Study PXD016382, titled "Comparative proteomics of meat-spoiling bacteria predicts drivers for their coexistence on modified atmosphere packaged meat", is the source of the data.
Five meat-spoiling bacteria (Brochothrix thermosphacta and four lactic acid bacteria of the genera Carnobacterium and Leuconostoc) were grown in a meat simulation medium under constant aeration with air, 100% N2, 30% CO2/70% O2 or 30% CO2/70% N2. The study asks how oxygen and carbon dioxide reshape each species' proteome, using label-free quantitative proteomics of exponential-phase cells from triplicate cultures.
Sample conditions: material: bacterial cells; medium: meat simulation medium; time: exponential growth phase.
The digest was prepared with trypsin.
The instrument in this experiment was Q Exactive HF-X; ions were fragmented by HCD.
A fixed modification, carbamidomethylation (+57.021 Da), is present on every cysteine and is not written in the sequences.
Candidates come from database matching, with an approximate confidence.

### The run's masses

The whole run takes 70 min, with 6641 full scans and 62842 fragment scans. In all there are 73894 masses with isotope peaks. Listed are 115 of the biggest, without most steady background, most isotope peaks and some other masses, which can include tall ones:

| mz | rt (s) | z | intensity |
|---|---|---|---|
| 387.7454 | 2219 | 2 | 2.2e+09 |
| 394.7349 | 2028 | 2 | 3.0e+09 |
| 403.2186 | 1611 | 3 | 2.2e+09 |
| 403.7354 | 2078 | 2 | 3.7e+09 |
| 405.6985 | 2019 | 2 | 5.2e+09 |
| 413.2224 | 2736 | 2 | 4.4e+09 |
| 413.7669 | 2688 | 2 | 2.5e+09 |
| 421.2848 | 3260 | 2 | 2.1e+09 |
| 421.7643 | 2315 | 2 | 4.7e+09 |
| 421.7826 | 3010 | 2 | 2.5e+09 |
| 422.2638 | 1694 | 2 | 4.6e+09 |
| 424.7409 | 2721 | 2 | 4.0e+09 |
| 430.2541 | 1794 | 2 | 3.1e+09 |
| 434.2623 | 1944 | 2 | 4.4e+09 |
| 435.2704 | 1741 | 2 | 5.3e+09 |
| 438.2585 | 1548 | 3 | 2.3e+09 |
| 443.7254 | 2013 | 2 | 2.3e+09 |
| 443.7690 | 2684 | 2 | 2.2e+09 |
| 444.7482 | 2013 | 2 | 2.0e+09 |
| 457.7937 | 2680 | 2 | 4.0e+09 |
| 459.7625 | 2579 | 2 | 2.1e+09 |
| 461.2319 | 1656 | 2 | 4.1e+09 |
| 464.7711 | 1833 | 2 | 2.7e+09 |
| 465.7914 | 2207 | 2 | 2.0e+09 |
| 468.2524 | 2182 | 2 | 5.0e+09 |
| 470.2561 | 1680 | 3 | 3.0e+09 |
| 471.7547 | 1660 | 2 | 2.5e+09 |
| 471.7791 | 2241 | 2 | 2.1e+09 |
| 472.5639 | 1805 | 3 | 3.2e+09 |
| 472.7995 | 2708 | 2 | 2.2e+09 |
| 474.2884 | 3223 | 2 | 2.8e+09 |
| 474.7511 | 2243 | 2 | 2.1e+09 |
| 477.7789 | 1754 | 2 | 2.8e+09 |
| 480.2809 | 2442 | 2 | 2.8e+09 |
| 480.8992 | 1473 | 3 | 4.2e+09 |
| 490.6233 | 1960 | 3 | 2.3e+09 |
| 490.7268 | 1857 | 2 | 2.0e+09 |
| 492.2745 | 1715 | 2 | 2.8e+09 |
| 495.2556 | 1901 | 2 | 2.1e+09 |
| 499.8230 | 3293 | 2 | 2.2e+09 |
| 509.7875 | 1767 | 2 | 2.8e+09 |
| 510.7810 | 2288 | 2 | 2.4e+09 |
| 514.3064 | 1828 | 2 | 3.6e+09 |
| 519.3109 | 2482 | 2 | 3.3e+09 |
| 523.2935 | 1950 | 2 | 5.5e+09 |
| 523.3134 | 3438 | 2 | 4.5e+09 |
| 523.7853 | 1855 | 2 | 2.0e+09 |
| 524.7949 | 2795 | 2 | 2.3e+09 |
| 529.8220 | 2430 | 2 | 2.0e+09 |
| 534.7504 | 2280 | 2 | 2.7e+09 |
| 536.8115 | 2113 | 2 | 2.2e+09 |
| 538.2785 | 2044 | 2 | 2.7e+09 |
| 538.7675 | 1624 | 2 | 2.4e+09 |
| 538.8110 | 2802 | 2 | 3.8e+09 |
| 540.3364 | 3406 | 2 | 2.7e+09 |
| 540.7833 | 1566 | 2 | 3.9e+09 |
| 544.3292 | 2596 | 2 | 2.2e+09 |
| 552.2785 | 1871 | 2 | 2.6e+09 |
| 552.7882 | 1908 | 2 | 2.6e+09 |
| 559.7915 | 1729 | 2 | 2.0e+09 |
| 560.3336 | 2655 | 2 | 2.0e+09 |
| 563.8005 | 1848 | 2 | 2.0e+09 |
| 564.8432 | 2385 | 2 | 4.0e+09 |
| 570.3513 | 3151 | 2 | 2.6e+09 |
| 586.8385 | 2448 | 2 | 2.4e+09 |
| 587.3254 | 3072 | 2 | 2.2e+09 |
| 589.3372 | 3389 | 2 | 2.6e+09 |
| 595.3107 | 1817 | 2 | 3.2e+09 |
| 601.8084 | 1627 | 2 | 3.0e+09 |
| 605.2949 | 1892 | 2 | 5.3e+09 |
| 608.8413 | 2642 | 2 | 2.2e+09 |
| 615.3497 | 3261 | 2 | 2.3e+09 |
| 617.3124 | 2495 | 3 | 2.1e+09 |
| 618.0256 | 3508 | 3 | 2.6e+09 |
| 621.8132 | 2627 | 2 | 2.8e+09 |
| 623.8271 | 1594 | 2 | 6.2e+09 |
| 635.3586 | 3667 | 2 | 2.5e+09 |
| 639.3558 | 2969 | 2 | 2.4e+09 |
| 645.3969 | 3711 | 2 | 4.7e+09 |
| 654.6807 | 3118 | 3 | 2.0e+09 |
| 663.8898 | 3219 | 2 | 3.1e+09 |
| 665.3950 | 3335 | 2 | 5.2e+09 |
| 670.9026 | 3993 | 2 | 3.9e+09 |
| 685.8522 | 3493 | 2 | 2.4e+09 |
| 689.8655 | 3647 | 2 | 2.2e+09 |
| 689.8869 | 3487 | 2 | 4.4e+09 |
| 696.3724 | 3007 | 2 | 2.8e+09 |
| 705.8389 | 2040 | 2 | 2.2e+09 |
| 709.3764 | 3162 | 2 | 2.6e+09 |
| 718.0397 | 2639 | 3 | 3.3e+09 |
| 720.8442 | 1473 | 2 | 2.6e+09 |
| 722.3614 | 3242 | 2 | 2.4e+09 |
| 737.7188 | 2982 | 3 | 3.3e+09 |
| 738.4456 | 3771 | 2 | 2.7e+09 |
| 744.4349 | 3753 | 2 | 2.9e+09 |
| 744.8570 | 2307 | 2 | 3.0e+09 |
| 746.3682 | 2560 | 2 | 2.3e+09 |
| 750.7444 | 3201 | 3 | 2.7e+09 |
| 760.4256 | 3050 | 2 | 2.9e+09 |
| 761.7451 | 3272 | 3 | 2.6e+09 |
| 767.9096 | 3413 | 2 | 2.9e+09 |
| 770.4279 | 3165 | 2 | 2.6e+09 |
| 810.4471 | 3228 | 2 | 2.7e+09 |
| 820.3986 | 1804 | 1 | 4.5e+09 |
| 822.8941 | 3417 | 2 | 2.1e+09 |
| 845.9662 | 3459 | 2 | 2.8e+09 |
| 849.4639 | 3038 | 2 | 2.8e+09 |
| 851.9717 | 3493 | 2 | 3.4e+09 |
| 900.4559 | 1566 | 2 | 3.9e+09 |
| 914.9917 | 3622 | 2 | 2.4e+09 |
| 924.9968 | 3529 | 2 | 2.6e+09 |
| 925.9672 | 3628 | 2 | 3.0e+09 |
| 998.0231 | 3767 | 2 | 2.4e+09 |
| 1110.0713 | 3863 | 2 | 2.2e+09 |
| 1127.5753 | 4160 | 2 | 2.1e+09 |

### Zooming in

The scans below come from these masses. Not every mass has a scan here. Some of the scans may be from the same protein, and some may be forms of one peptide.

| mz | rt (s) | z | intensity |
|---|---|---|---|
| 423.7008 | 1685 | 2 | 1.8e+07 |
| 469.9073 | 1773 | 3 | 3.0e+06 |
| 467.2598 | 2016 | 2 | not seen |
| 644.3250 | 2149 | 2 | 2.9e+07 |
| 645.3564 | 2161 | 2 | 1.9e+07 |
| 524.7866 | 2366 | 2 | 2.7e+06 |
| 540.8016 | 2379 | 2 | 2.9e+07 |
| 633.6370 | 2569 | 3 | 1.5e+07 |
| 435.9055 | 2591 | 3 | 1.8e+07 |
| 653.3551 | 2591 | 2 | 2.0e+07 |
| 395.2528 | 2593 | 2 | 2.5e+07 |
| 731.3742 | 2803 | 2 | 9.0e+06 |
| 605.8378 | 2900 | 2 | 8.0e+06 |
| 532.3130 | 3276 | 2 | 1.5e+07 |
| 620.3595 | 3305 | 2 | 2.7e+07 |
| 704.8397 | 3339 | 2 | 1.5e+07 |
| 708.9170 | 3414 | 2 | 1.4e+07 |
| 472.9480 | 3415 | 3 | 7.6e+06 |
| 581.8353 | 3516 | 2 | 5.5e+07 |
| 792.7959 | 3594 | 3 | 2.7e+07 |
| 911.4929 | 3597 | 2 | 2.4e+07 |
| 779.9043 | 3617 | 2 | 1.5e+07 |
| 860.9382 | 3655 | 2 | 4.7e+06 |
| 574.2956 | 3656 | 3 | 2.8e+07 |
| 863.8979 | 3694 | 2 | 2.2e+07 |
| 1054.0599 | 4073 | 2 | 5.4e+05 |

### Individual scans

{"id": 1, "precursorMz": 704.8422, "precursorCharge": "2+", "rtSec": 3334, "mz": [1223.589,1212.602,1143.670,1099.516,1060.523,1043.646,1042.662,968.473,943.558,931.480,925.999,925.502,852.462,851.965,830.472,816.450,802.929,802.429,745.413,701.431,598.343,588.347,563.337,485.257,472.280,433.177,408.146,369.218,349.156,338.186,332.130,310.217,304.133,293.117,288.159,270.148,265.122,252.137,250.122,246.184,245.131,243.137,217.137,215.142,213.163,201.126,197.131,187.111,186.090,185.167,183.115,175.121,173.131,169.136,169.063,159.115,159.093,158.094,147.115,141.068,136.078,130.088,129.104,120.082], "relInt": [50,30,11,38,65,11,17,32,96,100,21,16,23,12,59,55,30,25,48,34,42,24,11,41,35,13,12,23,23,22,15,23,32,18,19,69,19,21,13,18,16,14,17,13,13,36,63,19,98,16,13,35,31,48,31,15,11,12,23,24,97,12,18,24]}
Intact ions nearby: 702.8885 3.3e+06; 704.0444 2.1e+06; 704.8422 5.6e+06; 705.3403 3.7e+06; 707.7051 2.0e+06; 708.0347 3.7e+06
Marked peaks: 175.12 is y1 +R, 338.19 is y2 +Y, 485.26 is y3 +F, 598.34 is y4 +L, 745.41 is y5 +F, 816.45 is y6 +A, 931.48 is y7 +D, 1060.52 is y8 +E, 1223.59 is y9 +Y, 186.09 is b2 +AN, 349.16 is b3 +Y, 169.06 is b2-NH3, 332.13 is b3-NH3, 158.09 is a2, 408.15 is internal YED, 120.08 is imm F, 136.08 is imm Y
Top candidate: ANYEDAFLFYR 0.99
Protein: DNA mismatch repair protein MutS (mutS, A0AAW9K4J7)

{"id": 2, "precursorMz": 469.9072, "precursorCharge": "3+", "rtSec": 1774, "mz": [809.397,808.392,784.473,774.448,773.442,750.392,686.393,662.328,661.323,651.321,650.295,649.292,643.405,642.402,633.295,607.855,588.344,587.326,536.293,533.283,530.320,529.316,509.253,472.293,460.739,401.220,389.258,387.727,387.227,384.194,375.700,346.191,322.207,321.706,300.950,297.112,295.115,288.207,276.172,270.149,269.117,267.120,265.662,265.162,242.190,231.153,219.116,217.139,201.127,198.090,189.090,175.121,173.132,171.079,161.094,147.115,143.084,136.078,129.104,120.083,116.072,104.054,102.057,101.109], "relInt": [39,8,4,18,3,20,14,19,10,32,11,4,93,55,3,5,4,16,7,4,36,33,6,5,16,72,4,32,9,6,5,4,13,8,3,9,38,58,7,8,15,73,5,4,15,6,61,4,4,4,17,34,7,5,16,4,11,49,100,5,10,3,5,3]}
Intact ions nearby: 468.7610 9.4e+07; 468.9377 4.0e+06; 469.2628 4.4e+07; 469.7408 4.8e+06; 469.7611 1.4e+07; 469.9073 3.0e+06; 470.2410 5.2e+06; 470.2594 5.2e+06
Marked peaks: none
Top candidate: none found

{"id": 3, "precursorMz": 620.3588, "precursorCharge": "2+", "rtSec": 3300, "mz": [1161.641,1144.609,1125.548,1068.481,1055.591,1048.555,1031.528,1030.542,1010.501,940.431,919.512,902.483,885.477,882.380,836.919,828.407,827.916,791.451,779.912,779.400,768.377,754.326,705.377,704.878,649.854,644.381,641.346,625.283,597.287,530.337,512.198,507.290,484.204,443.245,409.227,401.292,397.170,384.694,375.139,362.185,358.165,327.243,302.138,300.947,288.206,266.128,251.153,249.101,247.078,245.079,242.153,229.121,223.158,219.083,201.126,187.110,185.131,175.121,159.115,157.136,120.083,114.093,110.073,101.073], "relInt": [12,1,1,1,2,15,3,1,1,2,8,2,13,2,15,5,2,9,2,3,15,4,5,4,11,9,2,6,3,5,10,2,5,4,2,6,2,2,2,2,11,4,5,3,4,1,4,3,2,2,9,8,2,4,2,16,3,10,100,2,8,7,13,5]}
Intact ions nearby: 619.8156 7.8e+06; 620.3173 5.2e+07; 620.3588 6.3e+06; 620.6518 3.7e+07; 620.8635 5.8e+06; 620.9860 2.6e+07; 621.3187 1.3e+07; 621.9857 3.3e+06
Marked peaks: 175.12 is y1 +R, 530.34 is y4 +LLE, 885.48 is y7 +PEE, 443.25 is y7++, 1055.59 is y9 +GL, 185.13 is b2 +LA, 242.15 is b3 +G, 157.14 is a2
Top candidate: LAGLPEELLER 0.90
Protein: DNA mismatch repair protein MutS (mutS, A0AAW9K4J7)
Probably mixed in: SVDMQHLEQFNELLR/3 at m/z 620.32, with 187.11 is b2, 288.21 is y2, 302.14 is b3, 401.29 is y3, 644.38 is y5, 791.45 is y6, 919.51 is y7, 940.43 is b8, 1048.56 is y8, 1161.64 is y9

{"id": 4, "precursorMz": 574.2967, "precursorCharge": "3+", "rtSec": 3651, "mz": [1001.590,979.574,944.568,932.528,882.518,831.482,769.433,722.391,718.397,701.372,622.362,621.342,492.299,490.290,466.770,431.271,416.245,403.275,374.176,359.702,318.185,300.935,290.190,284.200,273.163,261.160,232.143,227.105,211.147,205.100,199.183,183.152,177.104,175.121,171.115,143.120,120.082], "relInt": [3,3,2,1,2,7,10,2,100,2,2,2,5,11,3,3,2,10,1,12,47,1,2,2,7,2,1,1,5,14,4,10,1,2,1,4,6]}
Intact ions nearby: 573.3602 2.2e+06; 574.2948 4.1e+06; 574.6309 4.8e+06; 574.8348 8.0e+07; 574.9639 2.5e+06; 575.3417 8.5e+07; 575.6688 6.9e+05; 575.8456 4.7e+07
Marked peaks: 175.12 is y1 +R, 120.08 is imm F
Top candidate: QAIVESLMNHFFER 0.60
Protein: DNA mismatch repair protein MutS (mutS, A0AAW9K4J7), if the peptide is right

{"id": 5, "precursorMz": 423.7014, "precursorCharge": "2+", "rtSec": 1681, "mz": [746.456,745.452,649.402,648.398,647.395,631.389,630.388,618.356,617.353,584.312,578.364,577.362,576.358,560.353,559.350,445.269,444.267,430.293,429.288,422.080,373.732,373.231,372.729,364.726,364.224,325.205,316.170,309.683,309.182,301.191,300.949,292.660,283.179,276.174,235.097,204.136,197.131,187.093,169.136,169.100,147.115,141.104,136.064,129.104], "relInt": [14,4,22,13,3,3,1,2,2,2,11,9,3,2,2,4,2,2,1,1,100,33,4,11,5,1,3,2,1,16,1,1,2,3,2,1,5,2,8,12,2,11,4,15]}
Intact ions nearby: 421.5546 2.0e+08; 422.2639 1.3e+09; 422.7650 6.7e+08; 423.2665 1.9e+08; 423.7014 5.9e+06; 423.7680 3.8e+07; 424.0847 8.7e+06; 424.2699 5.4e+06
Marked peaks: none
Top candidate: not identified

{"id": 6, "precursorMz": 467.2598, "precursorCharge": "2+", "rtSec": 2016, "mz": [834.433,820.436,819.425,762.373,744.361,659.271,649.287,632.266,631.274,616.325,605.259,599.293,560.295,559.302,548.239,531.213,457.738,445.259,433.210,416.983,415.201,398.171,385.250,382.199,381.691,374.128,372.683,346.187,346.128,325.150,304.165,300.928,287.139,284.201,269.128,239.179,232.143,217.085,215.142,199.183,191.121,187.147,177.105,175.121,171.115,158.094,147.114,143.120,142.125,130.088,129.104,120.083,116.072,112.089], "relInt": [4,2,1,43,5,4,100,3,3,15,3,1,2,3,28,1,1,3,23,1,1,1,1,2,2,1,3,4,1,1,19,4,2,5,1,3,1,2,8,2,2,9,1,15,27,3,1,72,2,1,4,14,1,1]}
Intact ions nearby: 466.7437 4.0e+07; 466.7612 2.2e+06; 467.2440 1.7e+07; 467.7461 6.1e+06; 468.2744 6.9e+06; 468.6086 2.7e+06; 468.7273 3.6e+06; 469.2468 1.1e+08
Marked peaks: 175.12 is y1 +R, 232.14 is y2 +G, 346.19 is y3 +N, 445.26 is y4 +V, 559.30 is y5 +N, 616.33 is y6 +G, 382.20 is y7++ +F, 834.43 is y8 +A, 171.12 is b2 +VA, 158.09 is y1-NH3, 599.29 is y6-NH3, 143.12 is a2, 112.09 is imm R-NH3, 120.08 is imm F
Top candidate: VAFGNVNGR 0.90
Protein: DNA mismatch repair protein MutS (mutS, A0AAW9K4J7)
Probably mixed in: GLITDEER/2 at m/z 466.74, with 284.20 is b3, 304.17 is y2, 385.25 is b4, 433.21 is y3, 548.24 is y4, 649.29 is y5, 762.37 is y6

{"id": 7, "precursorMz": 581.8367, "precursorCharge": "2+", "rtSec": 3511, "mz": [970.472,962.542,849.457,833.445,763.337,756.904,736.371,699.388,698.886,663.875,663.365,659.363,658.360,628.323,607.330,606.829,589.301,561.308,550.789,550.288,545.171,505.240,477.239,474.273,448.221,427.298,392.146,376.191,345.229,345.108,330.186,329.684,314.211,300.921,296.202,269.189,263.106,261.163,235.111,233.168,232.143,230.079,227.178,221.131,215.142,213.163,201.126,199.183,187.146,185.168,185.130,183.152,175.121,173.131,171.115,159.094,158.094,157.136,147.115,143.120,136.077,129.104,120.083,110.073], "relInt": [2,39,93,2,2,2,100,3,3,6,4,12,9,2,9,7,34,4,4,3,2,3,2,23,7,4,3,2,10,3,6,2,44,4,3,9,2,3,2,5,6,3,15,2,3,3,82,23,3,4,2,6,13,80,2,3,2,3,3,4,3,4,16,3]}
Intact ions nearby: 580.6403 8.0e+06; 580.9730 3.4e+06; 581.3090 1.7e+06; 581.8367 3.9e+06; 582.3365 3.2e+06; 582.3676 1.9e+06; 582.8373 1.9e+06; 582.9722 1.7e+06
Marked peaks: 175.12 is y1 +R, 232.14 is y2 +G, 345.23 is y3 +I, 474.27 is y4 +E, 589.30 is y5 +D, 736.37 is y6 +F, 849.46 is y7 +L, 962.54 is y8 +I, 201.13 is b2 +SL, 314.21 is b3 +I, 427.30 is b4 +L, 158.09 is y1-NH3, 296.20 is b3-H2O, 173.13 is a2, 143.12 is internal IG-CO, 171.12 is internal IG, 199.18 is internal LI-CO, 227.18 is internal LI, 233.17 is internal LF-CO, 235.11 is internal FD-CO, 261.16 is internal LF, 263.11 is internal FD, 376.19 is internal LFD, 120.08 is imm F
Top candidate: SLILFDEIGR 0.99
Protein: DNA mismatch repair protein MutS (mutS, A0AAW9K4J7)

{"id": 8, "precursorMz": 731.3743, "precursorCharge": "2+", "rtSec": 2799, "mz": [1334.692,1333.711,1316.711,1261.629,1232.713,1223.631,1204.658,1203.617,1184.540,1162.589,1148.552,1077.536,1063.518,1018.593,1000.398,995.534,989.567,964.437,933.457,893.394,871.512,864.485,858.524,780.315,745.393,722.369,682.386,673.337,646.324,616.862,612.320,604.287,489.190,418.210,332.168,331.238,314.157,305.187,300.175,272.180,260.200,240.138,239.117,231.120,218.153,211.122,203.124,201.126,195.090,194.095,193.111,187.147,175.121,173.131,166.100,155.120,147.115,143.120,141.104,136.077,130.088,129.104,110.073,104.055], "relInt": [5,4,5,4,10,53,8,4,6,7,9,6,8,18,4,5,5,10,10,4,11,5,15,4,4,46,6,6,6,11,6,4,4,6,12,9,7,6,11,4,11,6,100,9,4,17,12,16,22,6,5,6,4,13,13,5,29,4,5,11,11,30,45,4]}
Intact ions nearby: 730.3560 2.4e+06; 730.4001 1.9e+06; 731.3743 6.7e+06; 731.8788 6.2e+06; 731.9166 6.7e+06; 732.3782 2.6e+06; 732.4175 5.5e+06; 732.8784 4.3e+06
Marked peaks: 147.12 is y1 +K, 260.20 is y2 +I, 331.24 is y3 +A, 864.49 is y7, 995.53 is y8 +M, 1223.63 is y10 +PM, 612.32 is y10++, 239.12 is b2 +HT, 129.10 is y1-H2O, 130.09 is y1-NH3, 1184.54 is b10-H2O, 211.12 is a2, 722.37 is precursor-H2O++, 489.19 is internal PMME, 780.32 is internal PMMEQY, 104.06 is imm M, 110.07 is imm H, 136.08 is imm Y
Top candidate: HTPMMEQYLAIK 0.99
Protein: DNA mismatch repair protein MutS (mutS, A0AAW9K4J7)
Probably mixed in: KESQMPVLMLSAK/2 at m/z 731.40, with 218.15 is y2, 305.19 is y3, 604.29 is b5, 858.52 is y8, 989.57 is y9, 1204.66 is y11

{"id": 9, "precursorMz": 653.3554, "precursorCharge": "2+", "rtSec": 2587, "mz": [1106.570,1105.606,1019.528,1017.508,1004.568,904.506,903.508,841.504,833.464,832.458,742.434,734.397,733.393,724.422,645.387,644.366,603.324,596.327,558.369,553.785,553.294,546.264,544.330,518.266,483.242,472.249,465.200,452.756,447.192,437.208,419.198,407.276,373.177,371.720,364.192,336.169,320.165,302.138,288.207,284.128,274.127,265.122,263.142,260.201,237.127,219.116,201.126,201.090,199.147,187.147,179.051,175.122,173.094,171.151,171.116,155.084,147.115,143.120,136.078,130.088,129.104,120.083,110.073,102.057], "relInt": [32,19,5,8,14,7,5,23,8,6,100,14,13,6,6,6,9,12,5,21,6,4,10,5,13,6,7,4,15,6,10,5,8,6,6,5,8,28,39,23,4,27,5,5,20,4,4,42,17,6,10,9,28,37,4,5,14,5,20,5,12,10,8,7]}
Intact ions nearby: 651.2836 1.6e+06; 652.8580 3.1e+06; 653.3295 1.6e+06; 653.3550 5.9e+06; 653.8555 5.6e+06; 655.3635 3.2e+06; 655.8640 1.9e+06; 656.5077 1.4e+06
Marked peaks: 147.12 is y1 +K, 260.20 is y2 +L, 407.28 is y3 +F, 544.33 is y4 +H, 645.39 is y5 +T, 742.43 is y6 +P, 371.72 is y6++, 841.50 is y7 +V, 1004.57 is y8 +Y, 1105.61 is y9 +T, 201.09 is b2 +AE, 302.14 is b3 +T, 465.20 is b4 +Y, 129.10 is y1-H2O, 130.09 is y1-NH3, 724.42 is y6-H2O, 284.13 is b3-H2O, 447.19 is b4-H2O, 546.26 is b5-H2O, 173.09 is a2, 437.21 is a4, 237.13 is internal TY-CO, 263.14 is internal YV, 265.12 is internal TY, 336.17 is internal PTH, 364.19 is internal TYV, 483.24 is internal PTHF, 596.33 is internal PTHFL, 102.06 is imm E, 110.07 is imm H, 120.08 is imm F, 136.08 is imm Y
Top candidate: AETYVPTHFLK 0.99
Protein: DNA mismatch repair protein MutS (mutS, A0AAW9K4J7)

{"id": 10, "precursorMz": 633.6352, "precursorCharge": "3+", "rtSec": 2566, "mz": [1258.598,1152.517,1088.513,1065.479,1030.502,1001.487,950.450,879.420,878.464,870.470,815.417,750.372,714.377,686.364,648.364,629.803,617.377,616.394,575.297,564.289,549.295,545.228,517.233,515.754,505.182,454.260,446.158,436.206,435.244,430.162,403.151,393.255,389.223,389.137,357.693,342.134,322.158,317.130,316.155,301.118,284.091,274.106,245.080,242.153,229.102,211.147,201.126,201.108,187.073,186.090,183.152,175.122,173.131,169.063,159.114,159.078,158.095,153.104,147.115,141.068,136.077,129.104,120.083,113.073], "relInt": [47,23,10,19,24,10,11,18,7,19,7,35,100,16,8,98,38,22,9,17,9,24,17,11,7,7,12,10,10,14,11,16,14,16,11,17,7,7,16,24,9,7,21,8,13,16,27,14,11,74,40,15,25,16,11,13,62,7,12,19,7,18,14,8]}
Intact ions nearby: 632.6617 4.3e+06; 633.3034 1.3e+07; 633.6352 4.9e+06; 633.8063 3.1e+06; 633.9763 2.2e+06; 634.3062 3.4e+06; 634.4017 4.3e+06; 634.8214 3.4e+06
Marked peaks: 175.12 is y1 +R, 454.26 is y4 +HAA, 714.38 is y6 +PY, 357.69 is y6++, 870.47 is y8 +GV, 1030.50 is y9 +C, 515.75 is y9++, 1258.60 is y11 +PM, 629.80 is y11++, 186.09 is b2 +NA, 301.12 is b3 +D, 430.16 is b4 +E, 169.06 is b2-NH3, 284.09 is b3-NH3, 158.10 is a2, 159.08 is internal AD-CO, 183.15 is internal PI-CO, 187.07 is internal AD, 201.11 is internal PM-CO, 211.15 is internal PI, 229.10 is internal PM, 245.08 is internal DE, 317.13 is internal CGV, 342.13 is internal DEP, 389.14 is internal PMC, 446.16 is internal PMCG, 545.23 is internal PMCGV, 136.08 is imm Y
Top candidate: NADEPIPMCGVPYHAAR at M+1 0.99
Protein: DNA mismatch repair protein MutS (mutS, A0AAW9K4J7)

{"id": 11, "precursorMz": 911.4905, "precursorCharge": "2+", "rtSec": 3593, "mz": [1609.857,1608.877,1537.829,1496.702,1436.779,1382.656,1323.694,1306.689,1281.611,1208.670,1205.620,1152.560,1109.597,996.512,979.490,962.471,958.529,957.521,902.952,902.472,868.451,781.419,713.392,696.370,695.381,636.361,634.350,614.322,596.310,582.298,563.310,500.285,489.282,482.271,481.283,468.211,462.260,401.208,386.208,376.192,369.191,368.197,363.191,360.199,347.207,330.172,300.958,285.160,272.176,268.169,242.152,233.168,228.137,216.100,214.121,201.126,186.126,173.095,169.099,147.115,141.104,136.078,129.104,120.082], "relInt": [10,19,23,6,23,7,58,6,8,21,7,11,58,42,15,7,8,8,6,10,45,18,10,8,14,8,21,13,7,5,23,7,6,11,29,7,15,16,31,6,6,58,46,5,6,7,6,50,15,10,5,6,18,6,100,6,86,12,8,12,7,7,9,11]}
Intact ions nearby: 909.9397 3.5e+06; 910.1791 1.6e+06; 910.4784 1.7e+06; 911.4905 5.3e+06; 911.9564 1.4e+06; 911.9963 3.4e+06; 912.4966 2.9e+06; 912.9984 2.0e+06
Marked peaks: 147.12 is y1 +K, 363.19 is y3 +SE, 462.26 is y4 +V, 563.31 is y5 +T, 634.35 is y6 +A, 781.42 is y7 +F, 868.45 is y8 +S, 996.51 is y9 +Q, 1109.60 is y10 +L, 1208.67 is y11 +V, 1323.69 is y12 +D, 1436.78 is y13 +I, 1537.83 is y14 +T, 1608.88 is y15 +A, 214.12 is b2 +NV, 285.16 is b3 +A, 386.21 is b4 +T, 614.32 is b6 +ID, 713.39 is b7 +V, 129.10 is y1-H2O, 979.49 is y9-NH3, 368.20 is b4-H2O, 481.28 is b5-H2O, 482.27 is b5-NH3, 596.31 is b6-H2O, 695.38 is b7-H2O, 696.37 is b7-NH3, 186.13 is a2, 173.10 is internal AT, 201.13 is internal TV, 216.10 is internal QS, 242.15 is internal LQ, 330.17 is internal TID, 401.21 is internal ATID, 120.08 is imm F
Top candidate: NVATIDVLQSFATVSEK 0.90
Protein: DNA mismatch repair protein MutS (mutS, A0AAW9K4J7)

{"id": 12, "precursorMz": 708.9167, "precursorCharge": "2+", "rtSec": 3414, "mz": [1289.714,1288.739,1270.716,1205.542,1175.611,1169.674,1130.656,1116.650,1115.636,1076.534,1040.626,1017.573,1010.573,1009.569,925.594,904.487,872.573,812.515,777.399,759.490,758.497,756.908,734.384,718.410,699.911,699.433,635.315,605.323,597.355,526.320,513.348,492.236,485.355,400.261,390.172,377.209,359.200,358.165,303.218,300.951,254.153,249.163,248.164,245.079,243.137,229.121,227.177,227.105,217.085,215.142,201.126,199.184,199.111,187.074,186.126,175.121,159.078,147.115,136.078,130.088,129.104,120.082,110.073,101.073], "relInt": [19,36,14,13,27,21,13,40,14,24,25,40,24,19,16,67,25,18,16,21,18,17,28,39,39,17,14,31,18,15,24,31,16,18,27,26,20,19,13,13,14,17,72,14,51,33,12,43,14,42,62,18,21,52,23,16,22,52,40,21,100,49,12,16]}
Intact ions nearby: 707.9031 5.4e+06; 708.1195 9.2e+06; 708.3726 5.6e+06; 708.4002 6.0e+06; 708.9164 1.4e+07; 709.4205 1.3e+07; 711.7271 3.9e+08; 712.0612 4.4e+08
Marked peaks: 147.12 is y1 +K, 248.16 is y2 +T, 377.21 is y3 +E, 492.24 is y4 +D, 605.32 is y5 +L, 718.41 is y6 +L, 904.49 is y7 +W, 1017.57 is y8 +L, 1130.66 is y9 +L, 1288.74 is y11 +GT, 186.13 is b2 +KG, 400.26 is b4 +TL, 513.35 is b5 +L, 699.43 is b6 +W, 812.52 is b7 +L, 925.59 is b8 +L, 1040.63 is b9 +D, 1169.67 is b10 +E, 1270.72 is b11 +T, 129.10 is y1-H2O, 130.09 is y1-NH3, 359.20 is y3-H2O, 699.91 is precursor-H2O++, 358.17 is internal LDE
Top candidate: KGTLLWLLDETK 0.99
Protein: DNA mismatch repair protein MutS (mutS, A0AAW9K4J7)

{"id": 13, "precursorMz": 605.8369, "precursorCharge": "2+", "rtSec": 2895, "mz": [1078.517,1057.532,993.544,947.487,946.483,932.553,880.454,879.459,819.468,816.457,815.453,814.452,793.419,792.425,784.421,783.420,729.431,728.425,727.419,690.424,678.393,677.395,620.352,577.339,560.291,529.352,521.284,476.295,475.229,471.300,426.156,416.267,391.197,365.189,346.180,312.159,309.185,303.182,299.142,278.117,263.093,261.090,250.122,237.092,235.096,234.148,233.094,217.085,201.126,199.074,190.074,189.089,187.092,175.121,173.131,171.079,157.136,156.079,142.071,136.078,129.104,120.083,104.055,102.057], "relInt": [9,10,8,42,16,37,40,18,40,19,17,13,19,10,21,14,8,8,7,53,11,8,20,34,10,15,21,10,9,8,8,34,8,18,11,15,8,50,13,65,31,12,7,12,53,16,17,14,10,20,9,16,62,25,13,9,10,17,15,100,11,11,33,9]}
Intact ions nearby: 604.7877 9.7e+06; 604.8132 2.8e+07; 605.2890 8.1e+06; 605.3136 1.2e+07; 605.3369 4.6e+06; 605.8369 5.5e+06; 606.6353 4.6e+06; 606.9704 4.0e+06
Marked peaks: 175.12 is y1 +R, 577.34 is y5, 690.42 is y6 +L, 819.47 is y7 +E, 932.55 is y8 +L, 278.12 is b2 +YN, 261.09 is b2-NH3, 250.12 is a2, 102.06 is imm E, 136.08 is imm Y
Top candidate: YNLELTTSIR at M+1 0.99
Protein: DNA mismatch repair protein MutS (mutS, A0AAW9K4J7)

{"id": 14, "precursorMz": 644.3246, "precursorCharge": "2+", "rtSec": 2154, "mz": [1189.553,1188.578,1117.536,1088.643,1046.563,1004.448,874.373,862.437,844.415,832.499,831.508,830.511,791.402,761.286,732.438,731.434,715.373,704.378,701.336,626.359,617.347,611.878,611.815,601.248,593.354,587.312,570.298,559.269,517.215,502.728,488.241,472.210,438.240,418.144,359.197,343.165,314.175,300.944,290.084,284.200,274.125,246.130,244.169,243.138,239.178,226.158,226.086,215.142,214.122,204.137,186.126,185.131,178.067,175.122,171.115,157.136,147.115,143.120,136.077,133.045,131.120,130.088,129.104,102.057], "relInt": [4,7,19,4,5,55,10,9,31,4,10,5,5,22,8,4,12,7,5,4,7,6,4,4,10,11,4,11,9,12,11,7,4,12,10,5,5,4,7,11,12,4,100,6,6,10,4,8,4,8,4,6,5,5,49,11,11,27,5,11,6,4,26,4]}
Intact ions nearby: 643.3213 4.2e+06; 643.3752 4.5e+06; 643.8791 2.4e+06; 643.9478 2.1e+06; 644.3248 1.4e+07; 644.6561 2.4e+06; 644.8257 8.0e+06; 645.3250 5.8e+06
Marked peaks: 147.12 is y1 +K, 244.17 is y2 +P, 359.20 is y3 +D, 488.24 is y4 +E, 587.31 is y5 +V, 715.37 is y6 +Q, 844.42 is y7 +E, 1004.45 is y8 +C, 502.73 is y8++, 1117.54 is y9 +I, 559.27 is y9++, 1188.58 is y10 +A, 171.12 is b2 +VA, 284.20 is b3 +I, 701.34 is b6 +CEQ, 129.10 is y1-H2O, 130.09 is y1-NH3, 226.16 is y2-H2O, 143.12 is a2, 157.14 is internal AI-CO, 185.13 is internal AI, 246.13 is internal IC-CO, 274.13 is internal IC, 290.08 is internal CE, 418.14 is internal CEQ, 472.21 is internal QVED, 517.22 is internal CEQV, 102.06 is imm E, 133.05 is imm C(cam)
Top candidate: VAICEQVEDPK 0.99
Protein: DNA mismatch repair protein MutS (mutS, A0AAW9K4J7)

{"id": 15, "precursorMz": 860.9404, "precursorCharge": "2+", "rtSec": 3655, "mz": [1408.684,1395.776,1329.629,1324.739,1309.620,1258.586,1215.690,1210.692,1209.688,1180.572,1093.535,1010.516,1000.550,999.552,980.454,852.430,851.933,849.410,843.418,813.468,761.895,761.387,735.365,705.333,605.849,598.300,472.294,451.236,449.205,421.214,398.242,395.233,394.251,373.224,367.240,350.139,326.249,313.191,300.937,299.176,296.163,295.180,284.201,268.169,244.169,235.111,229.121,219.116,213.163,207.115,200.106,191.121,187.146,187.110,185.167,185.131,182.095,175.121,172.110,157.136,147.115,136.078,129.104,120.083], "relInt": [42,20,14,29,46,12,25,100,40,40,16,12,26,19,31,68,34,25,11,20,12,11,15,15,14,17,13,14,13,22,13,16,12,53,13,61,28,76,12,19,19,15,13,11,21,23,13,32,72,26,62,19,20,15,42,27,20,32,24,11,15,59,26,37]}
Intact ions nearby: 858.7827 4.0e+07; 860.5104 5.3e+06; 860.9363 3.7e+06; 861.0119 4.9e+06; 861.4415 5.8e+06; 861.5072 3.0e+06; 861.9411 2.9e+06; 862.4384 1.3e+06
Marked peaks: 175.12 is y1 +R, 451.24 is y3 +FE, 598.30 is y4 +F, 735.37 is y5 +H, 849.41 is y6 +N, 980.45 is y7 +M, 1093.54 is y8 +L, 1180.57 is y9 +S, 1309.62 is y10 +E, 1408.68 is y11 +V, 761.39 is y12++ +I, 200.11 is b2 +QA, 313.19 is b3 +I, 182.10 is b2-H2O, 295.18 is b3-H2O, 296.16 is b3-NH3, 394.25 is b4-H2O, 395.23 is b4-NH3, 172.11 is a2, 851.93 is precursor-H2O++, 852.43 is precursor-NH3++, 284.20 is internal AIV, 120.08 is imm F, 761.90 is y12++ isotope
Top candidate: QAIVESLMNHFFER 0.99
Protein: DNA mismatch repair protein MutS (mutS, A0AAW9K4J7)
Probably mixed in: VIIANPLWNLNVPTR/2 at m/z 860.51, with 213.16 is b2, 326.25 is b3, 373.22 is y3, 472.29 is y4, 813.47 is y7, 999.55 is y8, 1209.69 is y10

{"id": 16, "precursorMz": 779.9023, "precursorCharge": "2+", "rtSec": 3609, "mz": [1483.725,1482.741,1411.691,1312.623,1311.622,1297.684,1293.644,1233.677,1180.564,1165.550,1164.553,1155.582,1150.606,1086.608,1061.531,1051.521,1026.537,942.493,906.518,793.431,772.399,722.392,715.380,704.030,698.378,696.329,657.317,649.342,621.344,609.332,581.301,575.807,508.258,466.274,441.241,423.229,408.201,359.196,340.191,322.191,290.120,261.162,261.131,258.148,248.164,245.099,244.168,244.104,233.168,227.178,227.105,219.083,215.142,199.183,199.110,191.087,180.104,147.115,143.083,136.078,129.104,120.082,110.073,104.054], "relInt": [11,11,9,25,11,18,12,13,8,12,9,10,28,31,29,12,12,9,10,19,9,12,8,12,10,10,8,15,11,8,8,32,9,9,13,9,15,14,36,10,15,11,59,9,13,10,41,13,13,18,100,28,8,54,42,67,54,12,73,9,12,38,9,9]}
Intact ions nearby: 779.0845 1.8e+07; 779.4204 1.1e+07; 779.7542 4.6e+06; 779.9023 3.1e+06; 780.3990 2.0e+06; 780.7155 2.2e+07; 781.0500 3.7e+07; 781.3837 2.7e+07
Marked peaks: 621.34 is y5, 1026.54 is y8 +YEL, 1155.58 is y9 +E, 219.08 is b2 +SM, 290.12 is b3 +A, 191.09 is a2, 104.05 is imm M, 120.08 is imm F, 136.08 is imm Y
Top candidate: SMALEYELFAEVR at M+1 0.40
Protein: DNA mismatch repair protein MutS (mutS, A0AAW9K4J7), if the peptide is right

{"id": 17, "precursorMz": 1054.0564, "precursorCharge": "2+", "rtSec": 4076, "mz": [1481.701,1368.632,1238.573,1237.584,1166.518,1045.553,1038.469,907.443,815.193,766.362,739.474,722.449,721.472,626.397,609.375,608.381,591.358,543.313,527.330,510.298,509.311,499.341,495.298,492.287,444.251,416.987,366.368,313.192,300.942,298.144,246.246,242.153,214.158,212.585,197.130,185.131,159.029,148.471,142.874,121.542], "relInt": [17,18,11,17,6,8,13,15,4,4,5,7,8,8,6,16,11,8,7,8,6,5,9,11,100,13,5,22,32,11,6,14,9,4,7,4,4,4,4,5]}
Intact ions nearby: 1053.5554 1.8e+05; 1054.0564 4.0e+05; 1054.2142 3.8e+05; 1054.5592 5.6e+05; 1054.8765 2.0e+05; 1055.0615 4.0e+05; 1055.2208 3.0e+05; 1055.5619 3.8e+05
Marked peaks: 444.25 is y4, 543.31 is y5 +V, 907.44 is y8 +GCF, 1038.47 is y9 +M, 1166.52 is y10 +Q, 1237.58 is y11 +A, 1368.63 is y12 +M, 1481.70 is y13 +I, 242.15 is b2 +QL, 313.19 is b3 +A, 527.33 is b5 +LT, 626.40 is b6 +V, 739.47 is b7 +I, 509.31 is b5-H2O, 510.30 is b5-NH3, 608.38 is b6-H2O, 609.38 is b6-NH3, 721.47 is b7-H2O, 722.45 is b7-NH3, 214.16 is a2, 1045.55 is precursor-NH3++, 185.13 is internal LA, 197.13 is internal VP, 298.14 is internal PAE
Top candidate: QLALTVIMAQMGCFVPAEK 0.99
Protein: DNA mismatch repair protein MutS (mutS, A0AAW9K4J7)

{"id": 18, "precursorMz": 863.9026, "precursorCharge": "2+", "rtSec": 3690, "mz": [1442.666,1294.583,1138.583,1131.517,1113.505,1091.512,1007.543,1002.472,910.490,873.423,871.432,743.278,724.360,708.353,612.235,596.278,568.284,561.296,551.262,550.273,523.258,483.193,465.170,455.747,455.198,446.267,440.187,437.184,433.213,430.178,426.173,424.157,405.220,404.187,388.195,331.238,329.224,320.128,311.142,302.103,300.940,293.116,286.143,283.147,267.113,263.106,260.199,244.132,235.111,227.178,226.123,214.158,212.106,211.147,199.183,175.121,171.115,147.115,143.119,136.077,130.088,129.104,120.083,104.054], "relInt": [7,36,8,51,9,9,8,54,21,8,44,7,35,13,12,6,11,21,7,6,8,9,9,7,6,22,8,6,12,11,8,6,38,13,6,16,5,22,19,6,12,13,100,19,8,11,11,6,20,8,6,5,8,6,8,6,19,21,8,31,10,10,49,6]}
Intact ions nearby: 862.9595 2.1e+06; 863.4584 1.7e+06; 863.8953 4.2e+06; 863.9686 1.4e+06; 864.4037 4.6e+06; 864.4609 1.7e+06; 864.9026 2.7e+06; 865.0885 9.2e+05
Marked peaks: 147.12 is y1 +K, 260.20 is y2 +I, 331.24 is y3 +A, 446.27 is y4 +D, 561.30 is y5 +D, 724.36 is y6 +Y, 871.43 is y7 +F, 1002.47 is y8 +M, 1131.52 is y9 +E, 1294.58 is y10 +Y, 171.12 is b2 +LG, 286.14 is b3 +D, 433.21 is b4 +F, 596.28 is b5 +Y, 129.10 is y1-H2O, 130.09 is y1-NH3, 1113.51 is y9-H2O, 143.12 is a2, 405.22 is a4, 568.28 is a5, 235.11 is internal DF-CO, 263.11 is internal DF, 283.15 is internal FY-CO, 293.12 is internal YE, 302.10 is internal DDA, 311.14 is internal FY, 320.13 is internal GDF, 424.16 is internal YEM, 426.17 is internal DFY, 440.19 is internal FYE, 465.17 is internal YDDA, 483.19 is internal GDFY, 104.05 is imm M, 120.08 is imm F, 136.08 is imm Y
Top candidate: LGDFYEMFYDDAIK 0.99
Protein: DNA mismatch repair protein MutS (mutS, A0AAW9K4J7)

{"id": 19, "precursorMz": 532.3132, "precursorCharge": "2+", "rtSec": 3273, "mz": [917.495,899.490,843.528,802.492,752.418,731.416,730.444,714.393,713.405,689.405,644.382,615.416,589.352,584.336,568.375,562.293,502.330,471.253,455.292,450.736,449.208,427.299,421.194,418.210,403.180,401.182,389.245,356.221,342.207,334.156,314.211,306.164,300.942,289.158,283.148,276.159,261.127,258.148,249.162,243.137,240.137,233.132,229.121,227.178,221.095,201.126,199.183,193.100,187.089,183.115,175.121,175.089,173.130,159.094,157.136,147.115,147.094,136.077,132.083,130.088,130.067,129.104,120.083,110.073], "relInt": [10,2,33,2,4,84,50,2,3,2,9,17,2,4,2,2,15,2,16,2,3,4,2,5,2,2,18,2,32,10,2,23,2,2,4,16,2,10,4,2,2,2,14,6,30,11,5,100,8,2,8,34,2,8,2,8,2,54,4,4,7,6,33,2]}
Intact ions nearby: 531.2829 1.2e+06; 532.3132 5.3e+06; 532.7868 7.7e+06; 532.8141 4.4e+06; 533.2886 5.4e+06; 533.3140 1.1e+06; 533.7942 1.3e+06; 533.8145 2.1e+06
Marked peaks: 147.12 is y1 +K, 276.16 is y2 +E, 389.25 is y3 +I, 502.33 is y4 +L, 615.42 is y5 +I, 730.44 is y6 +D, 843.53 is y7 +I, 221.10 is b2 +GY, 449.21 is b4 +ID, 562.29 is b5 +I, 129.10 is y1-H2O, 130.09 is y1-NH3, 258.15 is y2-H2O, 193.10 is a2, 199.18 is internal IL-CO, 201.13 is internal ID-CO, 227.18 is internal IL, 229.12 is internal ID, 243.14 is internal IE, 342.21 is internal IDI, 356.22 is internal LIE, 455.29 is internal IDIL, 136.08 is imm Y
Top candidate: GYIDILIEK 0.99
Protein: DNA mismatch repair protein MutS (mutS, A0AAW9K4J7)
Probably mixed in: FWSLLNER/2 at m/z 532.79, with 175.12 is y1, 418.21 is y3, 421.19 is b3, 644.38 is y5, 731.42 is y6, 917.50 is y7

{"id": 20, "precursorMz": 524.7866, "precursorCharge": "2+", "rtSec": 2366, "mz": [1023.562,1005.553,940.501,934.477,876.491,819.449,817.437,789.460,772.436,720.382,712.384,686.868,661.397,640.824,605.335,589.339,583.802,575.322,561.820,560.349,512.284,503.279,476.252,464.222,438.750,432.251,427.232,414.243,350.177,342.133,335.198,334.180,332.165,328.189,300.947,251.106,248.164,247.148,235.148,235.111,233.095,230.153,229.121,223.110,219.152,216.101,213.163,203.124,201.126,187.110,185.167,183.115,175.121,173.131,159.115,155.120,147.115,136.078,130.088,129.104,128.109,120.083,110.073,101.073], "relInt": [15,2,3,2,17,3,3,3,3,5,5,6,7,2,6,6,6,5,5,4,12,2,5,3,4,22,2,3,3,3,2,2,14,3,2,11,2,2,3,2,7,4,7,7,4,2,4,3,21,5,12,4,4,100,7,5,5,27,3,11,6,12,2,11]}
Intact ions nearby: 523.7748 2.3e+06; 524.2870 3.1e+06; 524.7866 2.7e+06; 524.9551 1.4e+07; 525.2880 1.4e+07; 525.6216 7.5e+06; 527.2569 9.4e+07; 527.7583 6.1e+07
Marked peaks: 147.12 is y1 +K, 476.25 is y4 +SNQ, 589.34 is y5 +I, 720.38 is y6 +M, 819.45 is y7 +V, 934.48 is y8 +D, 229.12 is b2 +LD, 328.19 is b3 +V, 129.10 is y1-H2O, 130.09 is y1-NH3, 201.13 is a2, 101.07 is imm Q
Top candidate: LDVMISNQK at M+1 0.90
Protein: DNA mismatch repair protein MutS (mutS, A0AAW9K4J7)

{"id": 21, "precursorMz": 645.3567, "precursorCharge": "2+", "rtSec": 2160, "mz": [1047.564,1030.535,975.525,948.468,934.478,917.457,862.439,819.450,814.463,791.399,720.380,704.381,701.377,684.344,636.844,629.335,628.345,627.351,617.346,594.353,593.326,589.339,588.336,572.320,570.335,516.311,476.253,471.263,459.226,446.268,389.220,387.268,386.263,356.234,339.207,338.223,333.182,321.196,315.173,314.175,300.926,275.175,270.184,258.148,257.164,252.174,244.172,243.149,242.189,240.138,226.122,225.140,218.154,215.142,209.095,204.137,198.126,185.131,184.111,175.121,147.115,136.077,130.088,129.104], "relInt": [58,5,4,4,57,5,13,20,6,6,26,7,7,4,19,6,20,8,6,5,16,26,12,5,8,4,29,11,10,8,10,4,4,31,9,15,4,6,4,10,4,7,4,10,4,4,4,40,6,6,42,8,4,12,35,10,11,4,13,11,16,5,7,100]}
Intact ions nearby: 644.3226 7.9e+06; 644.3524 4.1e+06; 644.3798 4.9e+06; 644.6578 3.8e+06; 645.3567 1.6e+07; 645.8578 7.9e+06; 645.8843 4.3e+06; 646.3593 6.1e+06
Marked peaks: 147.12 is y1 +K, 275.18 is y2 +Q, 389.22 is y3 +N, 476.25 is y4 +S, 589.34 is y5 +I, 720.38 is y6 +M, 819.45 is y7 +V, 934.48 is y8 +D, 1047.56 is y9 +L, 588.34 is y10++ +K, 243.15 is b2 +NK, 356.23 is b3 +L, 471.26 is b4 +D, 570.34 is b5 +V, 701.38 is b6 +M, 814.46 is b7 +I, 129.10 is y1-H2O, 130.09 is y1-NH3, 257.16 is y2-H2O, 258.15 is y2-NH3, 459.23 is y4-NH3, 917.46 is y8-NH3, 1030.54 is y9-NH3, 225.14 is b2-H2O, 226.12 is b2-NH3, 338.22 is b3-H2O, 339.21 is b3-NH3, 684.34 is b6-NH3, 636.84 is precursor-NH3++, 242.19 is internal KL, 315.17 is internal ISN
Top candidate: NKLDVMISNQK 0.99
Protein: DNA mismatch repair protein MutS (mutS, A0AAW9K4J7)

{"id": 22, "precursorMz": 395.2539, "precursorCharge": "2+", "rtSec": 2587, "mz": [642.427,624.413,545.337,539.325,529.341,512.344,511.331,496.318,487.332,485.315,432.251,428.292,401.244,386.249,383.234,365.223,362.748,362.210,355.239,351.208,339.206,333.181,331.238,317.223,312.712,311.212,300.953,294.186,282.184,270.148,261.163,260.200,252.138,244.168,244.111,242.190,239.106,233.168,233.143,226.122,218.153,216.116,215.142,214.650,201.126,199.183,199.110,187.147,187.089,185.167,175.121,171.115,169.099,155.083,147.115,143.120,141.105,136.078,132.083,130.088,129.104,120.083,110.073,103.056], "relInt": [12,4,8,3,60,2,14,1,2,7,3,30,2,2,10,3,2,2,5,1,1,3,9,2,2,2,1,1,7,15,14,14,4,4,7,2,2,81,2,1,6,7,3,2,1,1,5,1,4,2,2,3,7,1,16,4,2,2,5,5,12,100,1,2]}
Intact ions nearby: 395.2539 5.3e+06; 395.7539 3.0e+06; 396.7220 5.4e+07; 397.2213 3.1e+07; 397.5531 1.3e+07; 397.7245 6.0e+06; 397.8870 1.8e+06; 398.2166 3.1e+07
Marked peaks: 147.12 is y1 +K, 260.20 is y2 +L, 331.24 is y3 +A, 428.29 is y4 +P, 214.65 is y4++, 529.34 is y5 +T, 642.43 is y6 +I, 261.16 is b2 +FI, 362.21 is b3 +T, 129.10 is y1-H2O, 130.09 is y1-NH3, 242.19 is y2-H2O, 511.33 is y5-H2O, 624.41 is y6-H2O, 312.71 is y6-H2O++, 233.17 is a2, 386.25 is precursor-H2O++, 141.11 is internal PA-CO, 169.10 is internal PA, 171.12 is internal TP-CO, 187.15 is internal IT-CO, 199.11 is internal TP, 215.14 is internal IT, 252.14 is internal TPA-H2O, 270.15 is internal TPA, 282.18 is internal PAL, 383.23 is internal ITPA, 120.08 is imm F
Top candidate: FITPALK 0.99
Protein: DNA mismatch repair protein MutS (mutS, A0AAW9K4J7)

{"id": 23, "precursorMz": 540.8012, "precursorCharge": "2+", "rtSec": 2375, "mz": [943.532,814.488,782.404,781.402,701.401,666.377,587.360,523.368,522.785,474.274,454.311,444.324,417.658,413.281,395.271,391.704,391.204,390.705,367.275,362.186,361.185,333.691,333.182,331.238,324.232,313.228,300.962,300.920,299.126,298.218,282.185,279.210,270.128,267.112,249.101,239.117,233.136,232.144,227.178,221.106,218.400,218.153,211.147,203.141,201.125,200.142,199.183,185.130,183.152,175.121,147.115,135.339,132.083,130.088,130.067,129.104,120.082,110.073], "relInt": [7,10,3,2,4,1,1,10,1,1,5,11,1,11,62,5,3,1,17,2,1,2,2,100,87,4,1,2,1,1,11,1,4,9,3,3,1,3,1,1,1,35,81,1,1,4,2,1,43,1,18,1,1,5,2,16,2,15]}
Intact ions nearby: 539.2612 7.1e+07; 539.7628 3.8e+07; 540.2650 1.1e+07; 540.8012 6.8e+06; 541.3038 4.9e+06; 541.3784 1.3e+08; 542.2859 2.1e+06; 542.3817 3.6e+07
Marked peaks: 175.12 is y1 +R, 232.14 is y2 +G, 361.19 is y3 +E, 474.27 is y4 +L, 587.36 is y5 +L, 701.40 is y6 +N, 814.49 is y7 +I, 943.53 is y8 +E, 267.11 is b2 +HE, 249.10 is b2-H2O, 362.19 is b3-H2O, 239.12 is a2, 110.07 is imm H
Top candidate: HEINLLEGR 0.90
Protein: DNA mismatch repair protein MutS (mutS, A0AAW9K4J7)

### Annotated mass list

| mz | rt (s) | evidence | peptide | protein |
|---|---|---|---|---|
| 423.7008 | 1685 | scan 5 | no label | - |
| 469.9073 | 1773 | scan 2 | no label | - |
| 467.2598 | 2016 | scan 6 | VAFGNVNGR | mutS |
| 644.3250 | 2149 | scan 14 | VAICEQVEDPK | mutS |
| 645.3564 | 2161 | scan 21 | NKLDVMISNQK | mutS |
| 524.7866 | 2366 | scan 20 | LDVMISNQK at M+1 | mutS |
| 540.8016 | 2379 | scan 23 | HEINLLEGR | mutS |
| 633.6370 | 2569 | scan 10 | NADEPIPMCGVPYHAAR at M+1 | mutS |
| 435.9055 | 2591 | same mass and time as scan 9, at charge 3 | AETYVPTHFLK | mutS |
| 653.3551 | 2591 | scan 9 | AETYVPTHFLK | mutS |
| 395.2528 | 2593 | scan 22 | FITPALK | mutS |
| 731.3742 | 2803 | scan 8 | HTPMMEQYLAIK | mutS |
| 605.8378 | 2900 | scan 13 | YNLELTTSIR at M+1 | mutS |
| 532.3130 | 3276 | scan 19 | GYIDILIEK | mutS |
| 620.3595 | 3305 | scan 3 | LAGLPEELLER | mutS |
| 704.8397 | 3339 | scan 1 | ANYEDAFLFYR | mutS |
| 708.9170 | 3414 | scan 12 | KGTLLWLLDETK | mutS |
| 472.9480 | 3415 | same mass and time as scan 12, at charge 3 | KGTLLWLLDETK | mutS |
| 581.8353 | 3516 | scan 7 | SLILFDEIGR | mutS |
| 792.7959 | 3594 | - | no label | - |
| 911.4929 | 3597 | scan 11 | NVATIDVLQSFATVSEK | mutS |
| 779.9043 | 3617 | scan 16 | SMALEYELFAEVR at M+1 (only a guess) | mutS, if the peptide is right |
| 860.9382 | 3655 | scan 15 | QAIVESLMNHFFER | mutS |
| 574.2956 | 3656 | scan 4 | QAIVESLMNHFFER (uncertain) | mutS, if the peptide is right |
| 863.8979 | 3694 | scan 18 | LGDFYEMFYDDAIK | mutS |
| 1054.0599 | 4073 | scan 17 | QLALTVIMAQMGCFVPAEK | mutS |

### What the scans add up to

- Scans 1, 3, 6, 7, 8, 9, 10, 11, 12, 13, 14, 15, 17, 18, 19, 20, 21, 22 and 23: 19 peptides of DNA mismatch repair protein MutS (mutS, A0AAW9K4J7). These scans cover residues 7-43, 58-83, 87-97, 192-202, 247-257, 264-273, 278-289, 315-328, 348-356, 495-501, 542-558, 571-579, 622-640, 684-693 and 774-784 of its 873 residues. Scans 4 and 16 may belong here too.